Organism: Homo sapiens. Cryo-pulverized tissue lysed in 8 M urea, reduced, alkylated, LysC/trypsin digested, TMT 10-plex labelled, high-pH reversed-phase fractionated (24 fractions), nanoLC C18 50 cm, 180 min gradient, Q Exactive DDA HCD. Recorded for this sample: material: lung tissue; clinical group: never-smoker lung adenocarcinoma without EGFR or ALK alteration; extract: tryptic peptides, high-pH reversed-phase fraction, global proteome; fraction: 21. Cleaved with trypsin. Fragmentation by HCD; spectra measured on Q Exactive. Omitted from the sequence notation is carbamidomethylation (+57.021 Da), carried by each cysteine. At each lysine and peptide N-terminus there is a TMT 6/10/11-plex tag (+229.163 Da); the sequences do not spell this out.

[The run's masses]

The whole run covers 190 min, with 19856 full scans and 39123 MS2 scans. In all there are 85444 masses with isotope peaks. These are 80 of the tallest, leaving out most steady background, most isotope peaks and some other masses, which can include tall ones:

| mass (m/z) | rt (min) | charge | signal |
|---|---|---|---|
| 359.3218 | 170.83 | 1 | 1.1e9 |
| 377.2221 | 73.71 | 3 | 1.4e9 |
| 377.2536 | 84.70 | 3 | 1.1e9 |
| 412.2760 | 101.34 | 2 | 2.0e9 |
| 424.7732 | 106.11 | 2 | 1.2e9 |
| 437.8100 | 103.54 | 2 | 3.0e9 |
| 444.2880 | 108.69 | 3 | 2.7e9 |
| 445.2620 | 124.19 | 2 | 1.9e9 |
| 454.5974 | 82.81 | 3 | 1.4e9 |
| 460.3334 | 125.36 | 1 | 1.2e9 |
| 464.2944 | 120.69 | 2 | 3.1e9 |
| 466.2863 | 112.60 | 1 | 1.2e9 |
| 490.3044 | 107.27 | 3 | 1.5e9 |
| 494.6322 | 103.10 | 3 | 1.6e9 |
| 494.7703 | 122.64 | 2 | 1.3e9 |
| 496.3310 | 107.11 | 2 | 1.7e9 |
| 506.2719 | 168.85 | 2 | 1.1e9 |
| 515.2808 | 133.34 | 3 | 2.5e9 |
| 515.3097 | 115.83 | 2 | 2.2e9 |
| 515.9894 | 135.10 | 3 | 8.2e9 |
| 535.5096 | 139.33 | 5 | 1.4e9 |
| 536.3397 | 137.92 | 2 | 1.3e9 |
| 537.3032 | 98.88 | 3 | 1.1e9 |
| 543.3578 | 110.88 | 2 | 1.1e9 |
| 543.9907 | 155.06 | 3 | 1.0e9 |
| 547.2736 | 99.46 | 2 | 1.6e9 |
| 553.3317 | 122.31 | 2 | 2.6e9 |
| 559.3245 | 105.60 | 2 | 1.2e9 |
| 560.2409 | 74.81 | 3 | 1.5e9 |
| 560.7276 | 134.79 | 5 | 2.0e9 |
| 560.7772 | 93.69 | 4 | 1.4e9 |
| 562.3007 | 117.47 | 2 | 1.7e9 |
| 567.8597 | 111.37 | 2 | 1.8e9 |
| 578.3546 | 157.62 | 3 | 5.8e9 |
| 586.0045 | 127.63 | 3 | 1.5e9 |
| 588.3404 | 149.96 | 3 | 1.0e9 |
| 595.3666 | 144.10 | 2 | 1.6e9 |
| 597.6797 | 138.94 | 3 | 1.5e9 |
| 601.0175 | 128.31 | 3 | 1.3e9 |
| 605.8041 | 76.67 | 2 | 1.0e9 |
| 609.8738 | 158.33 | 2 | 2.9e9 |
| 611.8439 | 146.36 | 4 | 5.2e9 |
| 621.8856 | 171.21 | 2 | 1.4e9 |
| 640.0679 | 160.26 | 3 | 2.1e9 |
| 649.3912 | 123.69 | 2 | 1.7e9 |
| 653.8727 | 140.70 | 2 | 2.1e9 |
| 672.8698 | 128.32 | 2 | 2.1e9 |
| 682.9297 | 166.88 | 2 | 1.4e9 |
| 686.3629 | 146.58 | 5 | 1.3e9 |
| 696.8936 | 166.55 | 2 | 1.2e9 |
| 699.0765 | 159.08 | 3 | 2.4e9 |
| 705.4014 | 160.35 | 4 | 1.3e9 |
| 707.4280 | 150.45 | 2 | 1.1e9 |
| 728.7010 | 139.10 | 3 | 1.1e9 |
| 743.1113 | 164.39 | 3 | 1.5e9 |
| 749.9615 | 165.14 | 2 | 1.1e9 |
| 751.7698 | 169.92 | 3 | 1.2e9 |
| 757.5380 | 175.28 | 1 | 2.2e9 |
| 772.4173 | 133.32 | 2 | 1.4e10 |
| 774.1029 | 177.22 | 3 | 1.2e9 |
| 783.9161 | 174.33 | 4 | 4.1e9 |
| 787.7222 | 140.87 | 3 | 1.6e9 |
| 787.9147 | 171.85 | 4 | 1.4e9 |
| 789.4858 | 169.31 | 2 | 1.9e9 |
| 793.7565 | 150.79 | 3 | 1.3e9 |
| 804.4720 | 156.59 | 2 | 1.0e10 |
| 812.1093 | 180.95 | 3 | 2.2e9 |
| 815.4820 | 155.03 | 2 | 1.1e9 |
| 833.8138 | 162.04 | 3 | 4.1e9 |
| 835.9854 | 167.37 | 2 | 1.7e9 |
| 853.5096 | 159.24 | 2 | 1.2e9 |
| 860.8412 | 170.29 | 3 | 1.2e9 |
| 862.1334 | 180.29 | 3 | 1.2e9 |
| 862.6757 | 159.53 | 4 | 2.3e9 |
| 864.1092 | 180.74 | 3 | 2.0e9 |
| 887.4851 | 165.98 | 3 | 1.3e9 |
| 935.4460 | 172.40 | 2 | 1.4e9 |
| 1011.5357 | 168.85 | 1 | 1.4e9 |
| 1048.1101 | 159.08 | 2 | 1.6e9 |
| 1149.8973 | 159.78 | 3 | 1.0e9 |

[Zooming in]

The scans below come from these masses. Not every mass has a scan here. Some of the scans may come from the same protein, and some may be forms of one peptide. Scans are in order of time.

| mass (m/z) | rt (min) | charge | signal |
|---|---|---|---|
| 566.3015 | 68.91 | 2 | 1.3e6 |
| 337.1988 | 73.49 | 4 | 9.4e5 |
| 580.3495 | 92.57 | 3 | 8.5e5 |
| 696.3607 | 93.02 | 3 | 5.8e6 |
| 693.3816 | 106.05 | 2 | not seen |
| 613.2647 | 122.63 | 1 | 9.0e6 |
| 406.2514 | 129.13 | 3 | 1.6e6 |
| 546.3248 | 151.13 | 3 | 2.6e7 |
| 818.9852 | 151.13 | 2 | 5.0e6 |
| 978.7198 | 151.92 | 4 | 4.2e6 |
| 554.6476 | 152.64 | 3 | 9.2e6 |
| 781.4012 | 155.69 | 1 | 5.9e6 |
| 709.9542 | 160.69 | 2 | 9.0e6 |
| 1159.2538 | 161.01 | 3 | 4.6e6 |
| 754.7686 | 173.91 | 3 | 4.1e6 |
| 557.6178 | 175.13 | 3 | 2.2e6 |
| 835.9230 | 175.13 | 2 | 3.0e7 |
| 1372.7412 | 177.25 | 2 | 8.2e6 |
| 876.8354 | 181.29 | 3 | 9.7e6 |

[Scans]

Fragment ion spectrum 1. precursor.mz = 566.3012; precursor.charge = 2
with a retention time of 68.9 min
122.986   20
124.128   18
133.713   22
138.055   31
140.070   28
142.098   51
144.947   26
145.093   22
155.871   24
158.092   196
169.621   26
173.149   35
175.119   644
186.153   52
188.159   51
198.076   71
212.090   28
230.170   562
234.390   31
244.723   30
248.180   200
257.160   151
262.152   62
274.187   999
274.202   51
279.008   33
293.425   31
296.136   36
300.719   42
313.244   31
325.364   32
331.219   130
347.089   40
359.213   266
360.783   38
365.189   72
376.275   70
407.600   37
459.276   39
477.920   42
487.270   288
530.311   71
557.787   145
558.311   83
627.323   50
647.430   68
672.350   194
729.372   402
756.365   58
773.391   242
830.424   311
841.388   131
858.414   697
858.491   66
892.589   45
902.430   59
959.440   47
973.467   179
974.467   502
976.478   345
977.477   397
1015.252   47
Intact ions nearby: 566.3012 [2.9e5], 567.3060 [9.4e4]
Labelled peaks: 175.119 = y1, 274.187 = y2, 773.391 = y7, 359.213 = b1, 487.270 = b2, 558.311 = b3, 672.350 = b4, 729.372 = b5, 858.414 = b6, 158.092 = y1-NH3, 257.160 = y2-NH3, 627.323 = y6-H2O, 756.365 = y7-NH3, 841.388 = b6-NH3, 331.219 = a1, 459.276 = a2, 530.311 = a3, 830.424 = a6, 557.787 = p-NH3++, 230.170 = cleaved tag
Best candidate: EQANGEVR
Certainty: 0.99
Protein: CREB-binding protein (CREBBP, Q92793) (or a close relative)

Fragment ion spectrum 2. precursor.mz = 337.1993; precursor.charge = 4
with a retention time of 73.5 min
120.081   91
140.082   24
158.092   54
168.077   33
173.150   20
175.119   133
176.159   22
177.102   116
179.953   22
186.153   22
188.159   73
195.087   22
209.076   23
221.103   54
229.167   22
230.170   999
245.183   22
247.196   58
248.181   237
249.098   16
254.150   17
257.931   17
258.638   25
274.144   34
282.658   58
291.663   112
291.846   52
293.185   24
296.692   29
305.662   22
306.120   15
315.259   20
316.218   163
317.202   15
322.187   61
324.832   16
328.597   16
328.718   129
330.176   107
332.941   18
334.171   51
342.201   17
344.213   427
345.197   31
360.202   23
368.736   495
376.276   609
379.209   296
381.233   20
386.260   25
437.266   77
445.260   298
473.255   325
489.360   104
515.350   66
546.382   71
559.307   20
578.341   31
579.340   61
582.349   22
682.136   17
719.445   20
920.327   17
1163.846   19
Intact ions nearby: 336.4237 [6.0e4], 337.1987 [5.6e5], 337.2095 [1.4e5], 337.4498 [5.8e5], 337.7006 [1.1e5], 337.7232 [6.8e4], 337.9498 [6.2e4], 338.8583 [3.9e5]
Labelled peaks: 376.276 = y1, 368.736 = y4++, 437.266 = y5++, 291.846 = y5+++, 344.213 = b1, 473.255 = b2, 305.662 = b3++, 334.171 = b4++, 515.350 = y2-NH3, 719.445 = y4-NH3, 316.218 = a1, 445.260 = a2, 332.941 = p-NH3++++, 195.087 = internal HG, 120.081 = immonium F, 230.170 = cleaved tag
Best candidate: NEHGFRK
Certainty: 0.80
Protein: Ribonuclease P protein subunit p40 (RPP40, O75818), if the peptide is right

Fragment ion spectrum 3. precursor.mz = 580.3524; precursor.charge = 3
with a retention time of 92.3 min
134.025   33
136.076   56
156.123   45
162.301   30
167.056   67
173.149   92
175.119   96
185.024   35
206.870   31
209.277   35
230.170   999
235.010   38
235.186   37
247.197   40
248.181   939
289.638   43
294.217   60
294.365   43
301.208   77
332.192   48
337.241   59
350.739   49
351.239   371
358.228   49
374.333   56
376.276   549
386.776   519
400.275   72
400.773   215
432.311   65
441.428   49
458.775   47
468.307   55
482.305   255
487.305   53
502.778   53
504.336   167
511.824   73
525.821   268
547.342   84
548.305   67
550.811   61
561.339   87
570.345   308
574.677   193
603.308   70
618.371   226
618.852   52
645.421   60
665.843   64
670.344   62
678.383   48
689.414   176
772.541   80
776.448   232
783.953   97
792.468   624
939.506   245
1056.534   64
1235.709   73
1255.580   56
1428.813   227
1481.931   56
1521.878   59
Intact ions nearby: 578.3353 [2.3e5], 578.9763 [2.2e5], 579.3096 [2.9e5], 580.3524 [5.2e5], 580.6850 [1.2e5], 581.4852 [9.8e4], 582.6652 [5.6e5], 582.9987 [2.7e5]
Labelled peaks: 376.276 = y1, 504.336 = y2, 618.371 = y3, 689.414 = y4, 776.448 = y5, 939.506 = y6, 294.217 = b1++, 351.239 = b2++, 400.773 = b3++, 482.305 = b4++, 525.821 = b5++, 561.339 = b6++, 1235.709 = b7, 487.305 = y2-NH3, 772.541 = a3, 574.677 = p-NH3+++, 136.076 = immonium Y, 230.170 = cleaved tag
Best candidate: KNVYSANQK
Certainty: 0.99
Protein: Perilipin-2 (PLIN2, Q99541)

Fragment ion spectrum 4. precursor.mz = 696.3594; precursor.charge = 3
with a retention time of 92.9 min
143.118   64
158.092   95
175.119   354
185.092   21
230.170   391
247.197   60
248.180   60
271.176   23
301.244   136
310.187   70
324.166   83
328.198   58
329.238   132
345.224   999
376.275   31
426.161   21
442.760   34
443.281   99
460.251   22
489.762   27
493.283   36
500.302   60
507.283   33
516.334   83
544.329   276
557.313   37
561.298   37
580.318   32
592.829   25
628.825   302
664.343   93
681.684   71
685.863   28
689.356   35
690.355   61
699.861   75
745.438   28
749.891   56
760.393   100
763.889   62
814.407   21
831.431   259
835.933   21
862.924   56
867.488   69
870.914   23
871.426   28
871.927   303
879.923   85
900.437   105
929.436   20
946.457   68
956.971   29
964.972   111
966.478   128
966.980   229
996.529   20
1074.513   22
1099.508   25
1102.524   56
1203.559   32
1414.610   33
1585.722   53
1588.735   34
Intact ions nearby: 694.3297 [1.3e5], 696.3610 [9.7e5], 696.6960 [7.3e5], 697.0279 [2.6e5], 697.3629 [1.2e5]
Labelled peaks: 175.119 = y1, 345.224 = y3, 460.251 = y4, 561.298 = y5, 689.356 = y6, 760.393 = y7, 831.431 = y8, 946.457 = y9, 1074.513 = y10, 1203.559 = y11, 879.923 = y17++, 329.238 = b1, 443.281 = b3, 544.329 = b4, 442.760 = b7++, 507.283 = b8++, 628.825 = b10++, 664.343 = b11++, 699.861 = b12++, 763.889 = b13++, 814.407 = b14++, 871.927 = b15++, 900.437 = b16++, 158.092 = y1-NH3, 271.176 = y2-NH3, 328.198 = y3-NH3, 929.436 = y9-NH3, 870.914 = y17-H2O++, 867.488 = b7-NH3, 996.529 = b8-NH3, 862.924 = b15-H2O++, 301.244 = a1, 516.334 = a4, 690.355 = p-H2O+++, 185.092 = internal PS, 230.170 = cleaved tag
Best candidate: VGGTPSREQDAAQTDGLR
Certainty: 0.99
Protein: Synaptopodin-2 (SYNPO2, Q9UMS6)

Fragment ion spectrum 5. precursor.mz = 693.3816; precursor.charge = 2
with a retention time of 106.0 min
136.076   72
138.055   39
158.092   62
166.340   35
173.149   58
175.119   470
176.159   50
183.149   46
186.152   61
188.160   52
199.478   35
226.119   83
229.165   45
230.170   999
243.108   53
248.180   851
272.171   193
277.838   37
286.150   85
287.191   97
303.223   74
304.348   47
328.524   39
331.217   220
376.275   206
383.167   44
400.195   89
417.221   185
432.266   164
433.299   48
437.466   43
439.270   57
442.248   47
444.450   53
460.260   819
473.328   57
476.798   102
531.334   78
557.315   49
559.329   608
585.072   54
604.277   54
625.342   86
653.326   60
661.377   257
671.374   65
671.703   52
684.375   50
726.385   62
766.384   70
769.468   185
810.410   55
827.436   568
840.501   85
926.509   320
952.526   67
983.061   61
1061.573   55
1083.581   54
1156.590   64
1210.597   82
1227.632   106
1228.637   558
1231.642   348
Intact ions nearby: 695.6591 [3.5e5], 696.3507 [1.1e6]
Labelled peaks: 175.119 = y1, 417.221 = y3, 827.436 = y7, 926.509 = y8, 331.217 = b1, 460.260 = b2, 559.329 = b3, 769.468 = b5, 840.501 = b6, 1083.581 = b8, 158.092 = y1-NH3, 286.150 = y2-NH3, 400.195 = y3-NH3, 810.410 = y7-NH3, 442.248 = b2-H2O, 303.223 = a1, 432.266 = a2, 531.334 = a3, 684.375 = p-H2O++, 243.108 = internal NQ, 653.326 = internal PLAENQ, 230.170 = cleaved tag
Best candidate: TEVPLAENQR
Certainty: 0.99
Protein: Synaptopodin-2 (SYNPO2, Q9UMS6)

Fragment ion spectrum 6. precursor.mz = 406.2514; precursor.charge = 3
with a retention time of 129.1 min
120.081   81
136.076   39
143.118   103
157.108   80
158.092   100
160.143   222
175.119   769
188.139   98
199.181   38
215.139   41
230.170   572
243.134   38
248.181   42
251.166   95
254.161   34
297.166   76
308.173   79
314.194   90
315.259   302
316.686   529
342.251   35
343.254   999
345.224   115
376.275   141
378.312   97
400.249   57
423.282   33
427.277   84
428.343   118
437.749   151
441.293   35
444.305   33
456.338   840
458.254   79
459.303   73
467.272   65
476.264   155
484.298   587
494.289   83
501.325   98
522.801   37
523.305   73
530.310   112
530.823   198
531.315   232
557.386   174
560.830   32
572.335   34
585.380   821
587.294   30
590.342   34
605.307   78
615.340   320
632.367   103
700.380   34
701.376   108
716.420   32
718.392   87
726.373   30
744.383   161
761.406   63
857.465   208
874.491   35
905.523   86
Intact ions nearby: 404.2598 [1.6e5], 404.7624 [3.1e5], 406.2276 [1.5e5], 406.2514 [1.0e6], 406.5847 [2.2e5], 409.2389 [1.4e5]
Labelled peaks: 175.119 = y1, 444.305 = y3, 501.325 = y4, 251.166 = y4++, 632.367 = y5, 316.686 = y5++, 761.406 = y6, 874.491 = y7, 437.749 = y7++, 343.254 = b1, 456.338 = b2, 585.380 = b3, 716.420 = b4, 157.108 = y1-H2O, 158.092 = y1-NH3, 314.194 = y2-NH3, 427.277 = y3-NH3, 484.298 = y4-NH3, 615.340 = y5-NH3, 308.173 = y5-NH3++, 744.383 = y6-NH3, 857.465 = y7-NH3, 315.259 = a1, 428.343 = a2, 557.386 = a3, 400.249 = p-H2O+++, 215.139 = internal LE-CO, 243.134 = internal LE, 458.254 = internal MGLR, 230.170 = cleaved tag
Best candidate: LLEMGLRR
Certainty: 0.99
Protein: Nicotinate phosphoribosyltransferase (NAPRT, Q6XQN6)

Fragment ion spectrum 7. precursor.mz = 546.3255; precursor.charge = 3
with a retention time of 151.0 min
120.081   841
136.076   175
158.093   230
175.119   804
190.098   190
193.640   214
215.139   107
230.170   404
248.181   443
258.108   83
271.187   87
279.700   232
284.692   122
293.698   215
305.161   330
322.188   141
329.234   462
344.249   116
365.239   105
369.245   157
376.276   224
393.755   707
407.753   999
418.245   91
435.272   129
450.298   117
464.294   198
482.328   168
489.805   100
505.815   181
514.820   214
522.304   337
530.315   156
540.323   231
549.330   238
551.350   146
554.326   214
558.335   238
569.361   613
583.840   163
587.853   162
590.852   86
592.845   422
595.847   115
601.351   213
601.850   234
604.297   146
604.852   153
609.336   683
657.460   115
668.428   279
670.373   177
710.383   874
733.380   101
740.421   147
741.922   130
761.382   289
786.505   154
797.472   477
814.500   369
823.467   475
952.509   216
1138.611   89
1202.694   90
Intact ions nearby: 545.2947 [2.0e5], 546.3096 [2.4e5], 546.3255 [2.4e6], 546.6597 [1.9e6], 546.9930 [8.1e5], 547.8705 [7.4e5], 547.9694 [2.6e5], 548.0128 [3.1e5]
Labelled peaks: 175.119 = y1, 322.188 = y2, 435.272 = y3, 522.304 = y4, 609.336 = y5, 710.383 = y6, 823.467 = y7, 952.509 = y8, 1138.611 = y10, 193.640 = b1++, 293.698 = b3++, 814.500 = b5, 407.753 = b5++, 464.294 = b6++, 514.820 = b7++, 558.335 = b8++, 1202.694 = b9, 601.850 = b9++, 158.093 = y1-NH3, 305.161 = y2-NH3, 418.245 = y3-NH3, 482.328 = b2-NH3, 569.361 = b3-NH3, 284.692 = b3-H2O++, 668.428 = b4-NH3, 797.472 = b5-NH3, 505.815 = b7-H2O++, 549.330 = b8-H2O++, 592.845 = b9-H2O++, 786.505 = a5, 540.323 = p-H2O+++, 215.139 = internal LT, 120.081 = immonium F, 230.170 = cleaved tag
Best candidate: RLSVELTSSLFR
Certainty: 0.99
Protein: Catenin beta-1 (CTNNB1, P35222)

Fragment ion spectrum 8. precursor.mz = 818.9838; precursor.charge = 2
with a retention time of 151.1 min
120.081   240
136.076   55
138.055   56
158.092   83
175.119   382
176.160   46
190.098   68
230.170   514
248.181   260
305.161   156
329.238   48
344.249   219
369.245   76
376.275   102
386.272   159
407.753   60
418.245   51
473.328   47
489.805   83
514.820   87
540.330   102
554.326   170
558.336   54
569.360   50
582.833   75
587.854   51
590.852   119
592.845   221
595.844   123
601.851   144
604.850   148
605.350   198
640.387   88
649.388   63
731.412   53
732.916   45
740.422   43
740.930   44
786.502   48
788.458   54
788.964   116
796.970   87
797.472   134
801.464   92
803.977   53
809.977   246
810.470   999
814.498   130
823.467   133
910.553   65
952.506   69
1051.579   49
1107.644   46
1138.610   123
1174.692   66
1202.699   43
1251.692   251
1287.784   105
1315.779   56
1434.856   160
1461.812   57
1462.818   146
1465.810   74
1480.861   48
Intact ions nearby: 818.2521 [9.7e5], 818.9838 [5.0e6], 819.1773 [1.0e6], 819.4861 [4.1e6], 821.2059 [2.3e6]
Same neutral mass as scan 7, at another charge and at about the same time. The peaks in common include that scan's b7++, b8++, b9, b9++, y1, y7, y8 and y10.
Labelled peaks: 175.119 = y1, 823.467 = y7, 952.506 = y8, 1051.579 = y9, 1138.610 = y10, 1251.692 = y11, 386.272 = b1, 814.498 = b5, 514.820 = b7++, 558.336 = b8++, 1202.699 = b9, 601.851 = b9++, 1315.779 = b10, 158.092 = y1-NH3, 305.161 = y2-NH3, 418.245 = y3-NH3, 569.360 = b3-NH3, 797.472 = b5-NH3, 910.553 = b6-NH3, 592.845 = b9-H2O++, 649.388 = b10-H2O++, 786.502 = a5, 1174.692 = a9, 1287.784 = a10, 809.977 = p-H2O++, 810.470 = p-NH3++, 120.081 = immonium F, 230.170 = cleaved tag
Best candidate: RLSVELTSSLFR
Certainty: 0.99
Protein: Catenin beta-1 (CTNNB1, P35222)

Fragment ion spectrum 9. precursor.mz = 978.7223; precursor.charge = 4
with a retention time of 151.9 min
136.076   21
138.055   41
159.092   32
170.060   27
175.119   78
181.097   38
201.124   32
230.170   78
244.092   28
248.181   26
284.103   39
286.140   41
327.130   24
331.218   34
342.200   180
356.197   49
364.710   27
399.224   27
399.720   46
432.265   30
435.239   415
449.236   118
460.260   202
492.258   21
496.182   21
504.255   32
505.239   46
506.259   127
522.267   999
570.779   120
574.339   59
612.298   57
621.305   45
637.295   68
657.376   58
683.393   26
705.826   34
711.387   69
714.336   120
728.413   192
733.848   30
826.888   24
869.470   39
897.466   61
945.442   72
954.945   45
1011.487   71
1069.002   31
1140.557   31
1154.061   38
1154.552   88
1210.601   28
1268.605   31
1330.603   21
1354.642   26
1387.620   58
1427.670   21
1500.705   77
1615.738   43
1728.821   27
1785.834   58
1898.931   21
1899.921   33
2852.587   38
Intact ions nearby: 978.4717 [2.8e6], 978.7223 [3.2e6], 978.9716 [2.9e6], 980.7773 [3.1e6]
Labelled peaks: 175.119 = y1, 522.267 = y4, 637.295 = y5, 733.848 = y12++, 826.888 = y14++, 954.945 = y17++, 1011.487 = y18++, 1069.002 = y19++, 1154.061 = y21++, 1210.601 = y22++, 331.218 = b1, 460.260 = b2, 504.255 = y4-H2O, 505.239 = y4-NH3, 711.387 = b5-CH4SO, 897.466 = b6-CH4SO, 1140.557 = b8-CH4SO, 1427.670 = b11-CH4SO, 432.265 = a2, 286.140 = internal DLG, 342.200 = internal LDI, 399.224 = internal DLGL, 136.076 = immonium Y, 159.092 = immonium W, 230.170 = cleaved tag, 1154.552 = y21++ 13C
Best candidate: TEPM[Oxidation]AWNETADLGLDIGAQGEPLGYRQDDPSYR as its M+1 isotope
Certainty: 0.80
Other possibilities: TEP[Oxidation]MAWNETADLGLDIGAQGEPLGYRQDDPSYR as its M+1 isotope - 0.05
Protein: Catenin beta-1 (CTNNB1, P35222)

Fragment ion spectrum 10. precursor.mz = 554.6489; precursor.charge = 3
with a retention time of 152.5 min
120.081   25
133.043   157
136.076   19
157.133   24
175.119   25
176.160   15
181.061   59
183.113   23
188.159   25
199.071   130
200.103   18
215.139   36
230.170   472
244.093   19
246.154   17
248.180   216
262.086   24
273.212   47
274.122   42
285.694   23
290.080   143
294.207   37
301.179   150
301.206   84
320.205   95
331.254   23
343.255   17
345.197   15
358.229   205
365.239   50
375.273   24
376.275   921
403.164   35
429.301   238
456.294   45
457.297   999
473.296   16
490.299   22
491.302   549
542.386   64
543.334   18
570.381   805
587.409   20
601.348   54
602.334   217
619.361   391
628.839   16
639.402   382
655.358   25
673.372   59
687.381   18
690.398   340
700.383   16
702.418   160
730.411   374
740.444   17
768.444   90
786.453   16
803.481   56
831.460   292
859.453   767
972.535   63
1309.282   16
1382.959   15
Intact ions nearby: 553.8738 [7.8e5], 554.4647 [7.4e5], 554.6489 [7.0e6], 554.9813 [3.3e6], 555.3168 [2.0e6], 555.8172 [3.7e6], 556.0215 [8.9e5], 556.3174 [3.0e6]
Labelled peaks: 376.275 = y1, 491.302 = y2, 246.154 = y2++, 619.361 = y3, 690.398 = y4, 803.481 = y5, 301.206 = b1, 358.229 = b2, 457.297 = b3, 570.381 = b4, 730.411 = b5, 859.453 = b6, 972.535 = b7, 473.296 = y2-H2O, 601.348 = y3-H2O, 602.334 = y3-NH3, 301.179 = y3-H2O++, 673.372 = y4-NH3, 786.453 = y5-NH3, 273.212 = a1, 429.301 = a3, 542.386 = a4, 702.418 = a5, 831.460 = a6, 200.103 = internal AQ, 244.093 = internal QD, 262.086 = internal CE-CO, 274.122 = internal LC, 290.080 = internal CE, 403.164 = internal LCE, 133.043 = immonium C(cam), 230.170 = cleaved tag
Best candidate: AGVLCELAQDK
Certainty: 0.99
Protein: Catenin beta-1 (CTNNB1, P35222) (or a close relative)

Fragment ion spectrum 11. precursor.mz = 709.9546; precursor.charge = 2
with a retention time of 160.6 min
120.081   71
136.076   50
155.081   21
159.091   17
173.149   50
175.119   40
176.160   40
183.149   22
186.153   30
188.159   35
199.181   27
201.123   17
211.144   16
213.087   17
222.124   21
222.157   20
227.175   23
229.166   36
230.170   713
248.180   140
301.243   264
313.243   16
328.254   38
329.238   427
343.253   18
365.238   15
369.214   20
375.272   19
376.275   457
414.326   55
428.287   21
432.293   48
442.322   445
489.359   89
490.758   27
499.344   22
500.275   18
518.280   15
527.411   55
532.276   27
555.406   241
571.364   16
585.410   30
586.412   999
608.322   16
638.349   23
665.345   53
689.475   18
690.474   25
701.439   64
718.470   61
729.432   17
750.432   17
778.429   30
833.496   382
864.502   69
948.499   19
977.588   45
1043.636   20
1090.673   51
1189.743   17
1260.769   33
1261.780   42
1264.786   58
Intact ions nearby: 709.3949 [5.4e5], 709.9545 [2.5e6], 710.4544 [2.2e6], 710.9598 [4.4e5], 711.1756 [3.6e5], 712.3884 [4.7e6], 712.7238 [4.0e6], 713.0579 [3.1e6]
Labelled peaks: 376.275 = y1, 489.359 = y2, 586.412 = y3, 701.439 = y4, 864.502 = y5, 977.588 = y6, 1090.673 = y7, 329.238 = b1, 442.322 = b2, 555.406 = b3, 718.470 = b4, 833.496 = b5, 1043.636 = b7, 301.243 = a1, 414.326 = a2, 527.411 = a3, 690.474 = a4, 183.149 = internal PI-CO, 199.181 = internal LI-CO, 211.144 = internal PI, 213.087 = internal DP, 227.175 = internal LI, 136.076 = immonium Y, 230.170 = cleaved tag
Best candidate: VLIYDPIK
Certainty: 0.99
Protein: Eukaryotic translation initiation factor 3 subunit H (EIF3H, O15372)

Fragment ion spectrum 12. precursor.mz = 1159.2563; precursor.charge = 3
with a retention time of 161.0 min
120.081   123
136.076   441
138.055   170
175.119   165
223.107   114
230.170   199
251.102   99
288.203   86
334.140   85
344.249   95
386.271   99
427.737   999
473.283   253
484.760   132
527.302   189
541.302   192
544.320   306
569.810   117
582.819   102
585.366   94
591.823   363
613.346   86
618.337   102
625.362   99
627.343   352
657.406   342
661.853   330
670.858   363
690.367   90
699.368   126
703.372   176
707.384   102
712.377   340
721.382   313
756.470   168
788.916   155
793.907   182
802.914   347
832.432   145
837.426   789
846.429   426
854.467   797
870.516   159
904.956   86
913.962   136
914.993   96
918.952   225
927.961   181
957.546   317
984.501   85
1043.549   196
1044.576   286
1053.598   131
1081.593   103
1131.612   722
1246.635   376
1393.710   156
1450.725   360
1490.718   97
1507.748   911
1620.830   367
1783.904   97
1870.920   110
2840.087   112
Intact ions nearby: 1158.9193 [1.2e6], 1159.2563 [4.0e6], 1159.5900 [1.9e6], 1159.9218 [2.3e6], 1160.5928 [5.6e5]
Labelled peaks: 175.119 = y1, 288.203 = y2, 473.283 = y4, 544.320 = y5, 657.406 = y6, 756.470 = y7, 870.516 = y8, 957.546 = y9, 1044.576 = y10, 1131.612 = y11, 1246.635 = y12, 1393.710 = y13, 1450.725 = y14, 1507.748 = y15, 1620.830 = y16, 1783.904 = y17, 1870.920 = y18, 386.271 = b1, 585.366 = b3, 854.467 = b6, 427.737 = b6++, 484.760 = b8++, 1081.593 = b9, 541.302 = b9++, 591.823 = b10++, 627.343 = b11++, 670.858 = b12++, 721.382 = b13++, 802.914 = b14++, 846.429 = b15++, 927.961 = b16++, 984.501 = b17++, 1490.718 = y15-NH3, 625.362 = b4-NH3, 582.819 = b10-H2O++, 618.337 = b11-H2O++, 661.853 = b12-H2O++, 712.377 = b13-H2O++, 793.907 = b14-H2O++, 918.952 = b16-H2O++, 1053.598 = a9, 223.107 = internal YS-CO, 251.102 = internal YS, 120.081 = immonium F, 136.076 = immonium Y, 230.170 = cleaved tag
Best candidate: RAQGPDGGLTASTYSYLGGFDSSSNVLAGQLR as its M+1 isotope
Certainty: 0.99
Protein: Nicotinate phosphoribosyltransferase (NAPRT, Q6XQN6)

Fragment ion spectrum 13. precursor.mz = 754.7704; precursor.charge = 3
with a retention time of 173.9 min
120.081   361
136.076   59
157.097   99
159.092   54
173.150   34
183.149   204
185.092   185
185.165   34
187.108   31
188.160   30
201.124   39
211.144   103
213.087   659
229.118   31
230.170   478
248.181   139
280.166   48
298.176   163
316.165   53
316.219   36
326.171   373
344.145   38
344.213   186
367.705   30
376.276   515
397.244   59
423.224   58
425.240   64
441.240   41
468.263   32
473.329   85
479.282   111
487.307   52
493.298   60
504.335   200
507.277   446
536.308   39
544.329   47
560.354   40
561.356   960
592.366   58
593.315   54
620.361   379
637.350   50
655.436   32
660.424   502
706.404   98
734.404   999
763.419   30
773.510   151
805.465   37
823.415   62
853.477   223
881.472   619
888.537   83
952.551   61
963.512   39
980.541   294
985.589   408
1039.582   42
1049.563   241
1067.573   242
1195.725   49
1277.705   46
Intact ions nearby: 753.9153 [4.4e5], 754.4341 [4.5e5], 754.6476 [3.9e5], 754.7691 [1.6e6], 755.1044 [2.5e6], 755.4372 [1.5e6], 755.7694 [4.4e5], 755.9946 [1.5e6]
Labelled peaks: 376.276 = y1, 504.335 = y2, 561.356 = y3, 660.424 = y4, 773.510 = y5, 888.537 = y6, 985.589 = y7, 493.298 = y7++, 1195.725 = y9, 344.213 = b1, 507.277 = b2, 620.361 = b3, 734.404 = b4, 881.472 = b5, 980.541 = b6, 1067.573 = b7, 1277.705 = b9, 487.307 = y2-NH3, 544.329 = y3-NH3, 963.512 = b6-NH3, 1049.563 = b7-H2O, 316.219 = a1, 479.282 = a2, 592.366 = a3, 706.404 = a4, 853.477 = a5, 952.551 = a6, 1039.582 = a7, 157.097 = internal VG, 183.149 = internal PL-CO, 185.092 = internal SP, 187.108 = internal VS, 201.124 = internal DI-CO, 211.144 = internal PL, 213.087 = internal PD, 229.118 = internal DI, 280.166 = internal SPL-H2O, 298.176 = internal SPL, 326.171 = internal LPD, 397.244 = internal VSPL, 423.224 = internal PLPD, 425.240 = internal PDIV, 536.308 = internal PLPDI, 120.081 = immonium F, 136.076 = immonium Y, 230.170 = cleaved tag
Best candidate: NYLNFVSPLPDIVGQK
Certainty: 0.99
Protein: Zinc finger protein 281 (ZNF281, Q9Y2X9)

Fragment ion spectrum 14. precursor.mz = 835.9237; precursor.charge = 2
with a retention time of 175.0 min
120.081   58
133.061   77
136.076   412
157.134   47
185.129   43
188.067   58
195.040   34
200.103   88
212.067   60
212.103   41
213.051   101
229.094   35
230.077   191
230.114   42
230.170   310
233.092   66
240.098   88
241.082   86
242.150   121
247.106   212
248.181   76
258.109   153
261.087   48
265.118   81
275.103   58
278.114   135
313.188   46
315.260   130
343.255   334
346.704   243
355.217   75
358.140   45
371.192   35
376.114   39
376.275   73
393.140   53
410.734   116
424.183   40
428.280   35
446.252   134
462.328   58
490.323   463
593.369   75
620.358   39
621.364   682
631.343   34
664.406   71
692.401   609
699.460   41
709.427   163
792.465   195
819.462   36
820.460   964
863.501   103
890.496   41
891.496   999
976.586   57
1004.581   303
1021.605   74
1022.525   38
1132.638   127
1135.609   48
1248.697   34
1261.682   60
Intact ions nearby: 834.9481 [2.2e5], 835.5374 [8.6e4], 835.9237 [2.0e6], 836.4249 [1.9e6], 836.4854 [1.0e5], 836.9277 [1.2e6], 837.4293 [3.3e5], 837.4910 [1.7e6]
Labelled peaks: 133.061 = y1, 247.106 = y2, 343.255 = b1, 490.323 = b2, 621.364 = b3, 692.401 = b4, 820.460 = b5, 891.496 = b6, 1004.581 = b7, 1132.638 = b8, 1261.682 = b9, 229.094 = y2-H2O, 230.077 = y2-NH3, 393.140 = y3-NH3, 315.260 = a1, 462.328 = a2, 593.369 = a3, 664.406 = a4, 792.465 = a5, 863.501 = a6, 976.586 = a7, 157.134 = internal AL-CO, 185.129 = internal AL, 200.103 = internal AQ, 230.114 = internal QE-CO, 240.098 = internal QE-H2O, 242.150 = internal LQ, 258.109 = internal QE, 278.114 = internal YN, 313.188 = internal QAL, 371.192 = internal LQE, 120.081 = immonium F, 136.076 = immonium Y, 230.170 = cleaved tag
Best candidate: LFMAQALQEYNN
Certainty: 0.99
Protein: Eukaryotic translation initiation factor 3 subunit H (EIF3H, O15372)

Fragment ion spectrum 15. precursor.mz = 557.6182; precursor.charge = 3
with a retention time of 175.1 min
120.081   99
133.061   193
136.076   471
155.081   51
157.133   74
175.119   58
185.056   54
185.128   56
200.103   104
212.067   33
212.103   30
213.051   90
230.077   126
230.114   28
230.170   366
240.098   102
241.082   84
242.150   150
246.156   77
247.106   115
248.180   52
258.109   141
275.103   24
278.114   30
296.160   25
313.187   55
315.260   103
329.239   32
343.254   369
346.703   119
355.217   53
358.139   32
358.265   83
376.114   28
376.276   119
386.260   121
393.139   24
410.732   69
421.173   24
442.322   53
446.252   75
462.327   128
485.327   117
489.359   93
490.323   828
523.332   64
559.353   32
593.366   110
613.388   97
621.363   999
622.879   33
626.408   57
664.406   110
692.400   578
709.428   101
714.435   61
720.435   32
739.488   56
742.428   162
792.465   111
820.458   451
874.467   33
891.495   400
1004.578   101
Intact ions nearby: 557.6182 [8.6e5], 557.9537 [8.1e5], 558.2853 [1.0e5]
Same neutral mass as scan 14, in a different charge state and at about the same time. Shared peaks include that scan's b2, b3, b4, b5, b6, b7, y1 and y2.
Labelled peaks: 133.061 = y1, 247.106 = y2, 343.254 = b1, 490.323 = b2, 621.363 = b3, 692.400 = b4, 820.458 = b5, 891.495 = b6, 1004.578 = b7, 230.077 = y2-NH3, 393.139 = y3-NH3, 874.467 = b6-NH3, 315.260 = a1, 462.327 = a2, 593.366 = a3, 664.406 = a4, 792.465 = a5, 157.133 = internal AL-CO, 185.128 = internal AL, 200.103 = internal AQ, 230.114 = internal QE-CO, 240.098 = internal QE-H2O, 242.150 = internal LQ, 258.109 = internal QE, 278.114 = internal YN, 313.187 = internal QAL, 421.173 = internal QEY, 120.081 = immonium F, 136.076 = immonium Y, 230.170 = cleaved tag
Best candidate: LFMAQALQEYNN
Certainty: 0.99
Protein: Eukaryotic translation initiation factor 3 subunit H (EIF3H, O15372)

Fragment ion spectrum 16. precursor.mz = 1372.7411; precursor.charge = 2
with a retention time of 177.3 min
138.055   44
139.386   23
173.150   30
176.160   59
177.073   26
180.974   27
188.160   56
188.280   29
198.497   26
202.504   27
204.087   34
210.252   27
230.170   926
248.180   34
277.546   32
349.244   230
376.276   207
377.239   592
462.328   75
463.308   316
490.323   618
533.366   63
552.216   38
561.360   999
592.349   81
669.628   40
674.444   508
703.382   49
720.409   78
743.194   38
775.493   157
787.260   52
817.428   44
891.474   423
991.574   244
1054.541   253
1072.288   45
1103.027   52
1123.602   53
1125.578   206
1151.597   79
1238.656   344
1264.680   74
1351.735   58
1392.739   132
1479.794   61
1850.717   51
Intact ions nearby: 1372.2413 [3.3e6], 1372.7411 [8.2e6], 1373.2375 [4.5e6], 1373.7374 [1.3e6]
Labelled peaks: 376.276 = y1, 463.308 = y2, 592.349 = y3, 720.409 = y4, 891.474 = y6, 1054.541 = y7, 1125.578 = y8, 1238.656 = y9, 1351.735 = y10, 1479.794 = y11, 377.239 = b1, 490.323 = b2, 561.360 = b3, 674.444 = b4, 775.493 = b5, 991.574 = b7, 1151.597 = b8, 1264.680 = b9, 1392.739 = b10, 703.382 = y4-NH3, 817.428 = y5-NH3, 349.244 = a1, 462.328 = a2, 533.366 = a3, 1123.602 = a8, 230.170 = cleaved tag
Best candidate: FLAITTDCLQLLAYGNQESK as its M+1 isotope
Certainty: 0.50
Other possibilities: FLAITTDCLQILAYGNQESK as its M+1 isotope - 0.50
Protein: Catenin beta-1 (CTNNB1, P35222) (or a close relative)

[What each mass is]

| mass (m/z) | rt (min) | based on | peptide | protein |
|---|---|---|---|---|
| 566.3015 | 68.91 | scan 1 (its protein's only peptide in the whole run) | EQANGEVR | CREBBP (or a close relative) (rests on one peptide) |
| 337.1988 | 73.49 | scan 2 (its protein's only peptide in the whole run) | NEHGFRK (uncertain) | RPP40, if the peptide is right (rests on one peptide) |
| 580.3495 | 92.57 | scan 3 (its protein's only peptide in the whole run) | KNVYSANQK | PLIN2 (rests on one peptide) |
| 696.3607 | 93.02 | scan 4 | VGGTPSREQDAAQTDGLR | SYNPO2 |
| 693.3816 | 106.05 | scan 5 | TEVPLAENQR | SYNPO2 |
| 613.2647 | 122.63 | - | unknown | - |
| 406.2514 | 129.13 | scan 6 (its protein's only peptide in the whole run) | LLEMGLRR | NAPRT (rests on one peptide) |
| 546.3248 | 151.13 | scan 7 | RLSVELTSSLFR | CTNNB1 |
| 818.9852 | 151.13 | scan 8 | RLSVELTSSLFR | CTNNB1 |
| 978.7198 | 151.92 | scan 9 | TEPM[Oxidation]AWNETADLGLDIGAQGEPLGYRQDDPSYR as its M+1 isotope (site uncertain) | CTNNB1 |
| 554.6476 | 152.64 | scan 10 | AGVLCELAQDK | CTNNB1 (or a close relative) |
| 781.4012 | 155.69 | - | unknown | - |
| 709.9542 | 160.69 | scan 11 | VLIYDPIK | EIF3H |
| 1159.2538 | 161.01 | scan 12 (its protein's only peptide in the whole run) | RAQGPDGGLTASTYSYLGGFDSSSNVLAGQLR as its M+1 isotope | NAPRT (rests on one peptide) |
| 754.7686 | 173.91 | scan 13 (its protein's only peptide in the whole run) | NYLNFVSPLPDIVGQK | ZNF281 (rests on one peptide) |
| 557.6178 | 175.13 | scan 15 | LFMAQALQEYNN | EIF3H |
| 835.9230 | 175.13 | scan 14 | LFMAQALQEYNN | EIF3H |
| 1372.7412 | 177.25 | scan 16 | FLAITTDCLQLLAYGNQESK as its M+1 isotope (I or L uncertain) | CTNNB1 (or a close relative) |
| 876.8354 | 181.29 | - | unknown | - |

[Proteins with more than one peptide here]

- Scans 4 and 5: 2 peptides of Synaptopodin-2 (SYNPO2, Q9UMS6). These scans cover residues 138-147 and 514-531 of its 1093 residues.
- Scans 6 and 12: 2 peptides of Nicotinate phosphoribosyltransferase (NAPRT, Q6XQN6). These scans cover residues 165-203 of its 538 residues.
- Scans 7, 8, 9, 10 and 16: 4 peptides of Catenin beta-1 (CTNNB1, P35222). These scans cover residues 293-312, 615-625 and 673-717 of its 781 residues. 2 of the peptides could also come from a close relative.
- Scans 11, 14 and 15: 2 peptides of Eukaryotic translation initiation factor 3 subunit H (EIF3H, O15372). These scans cover residues 149-156 and 341-352 of its 352 residues.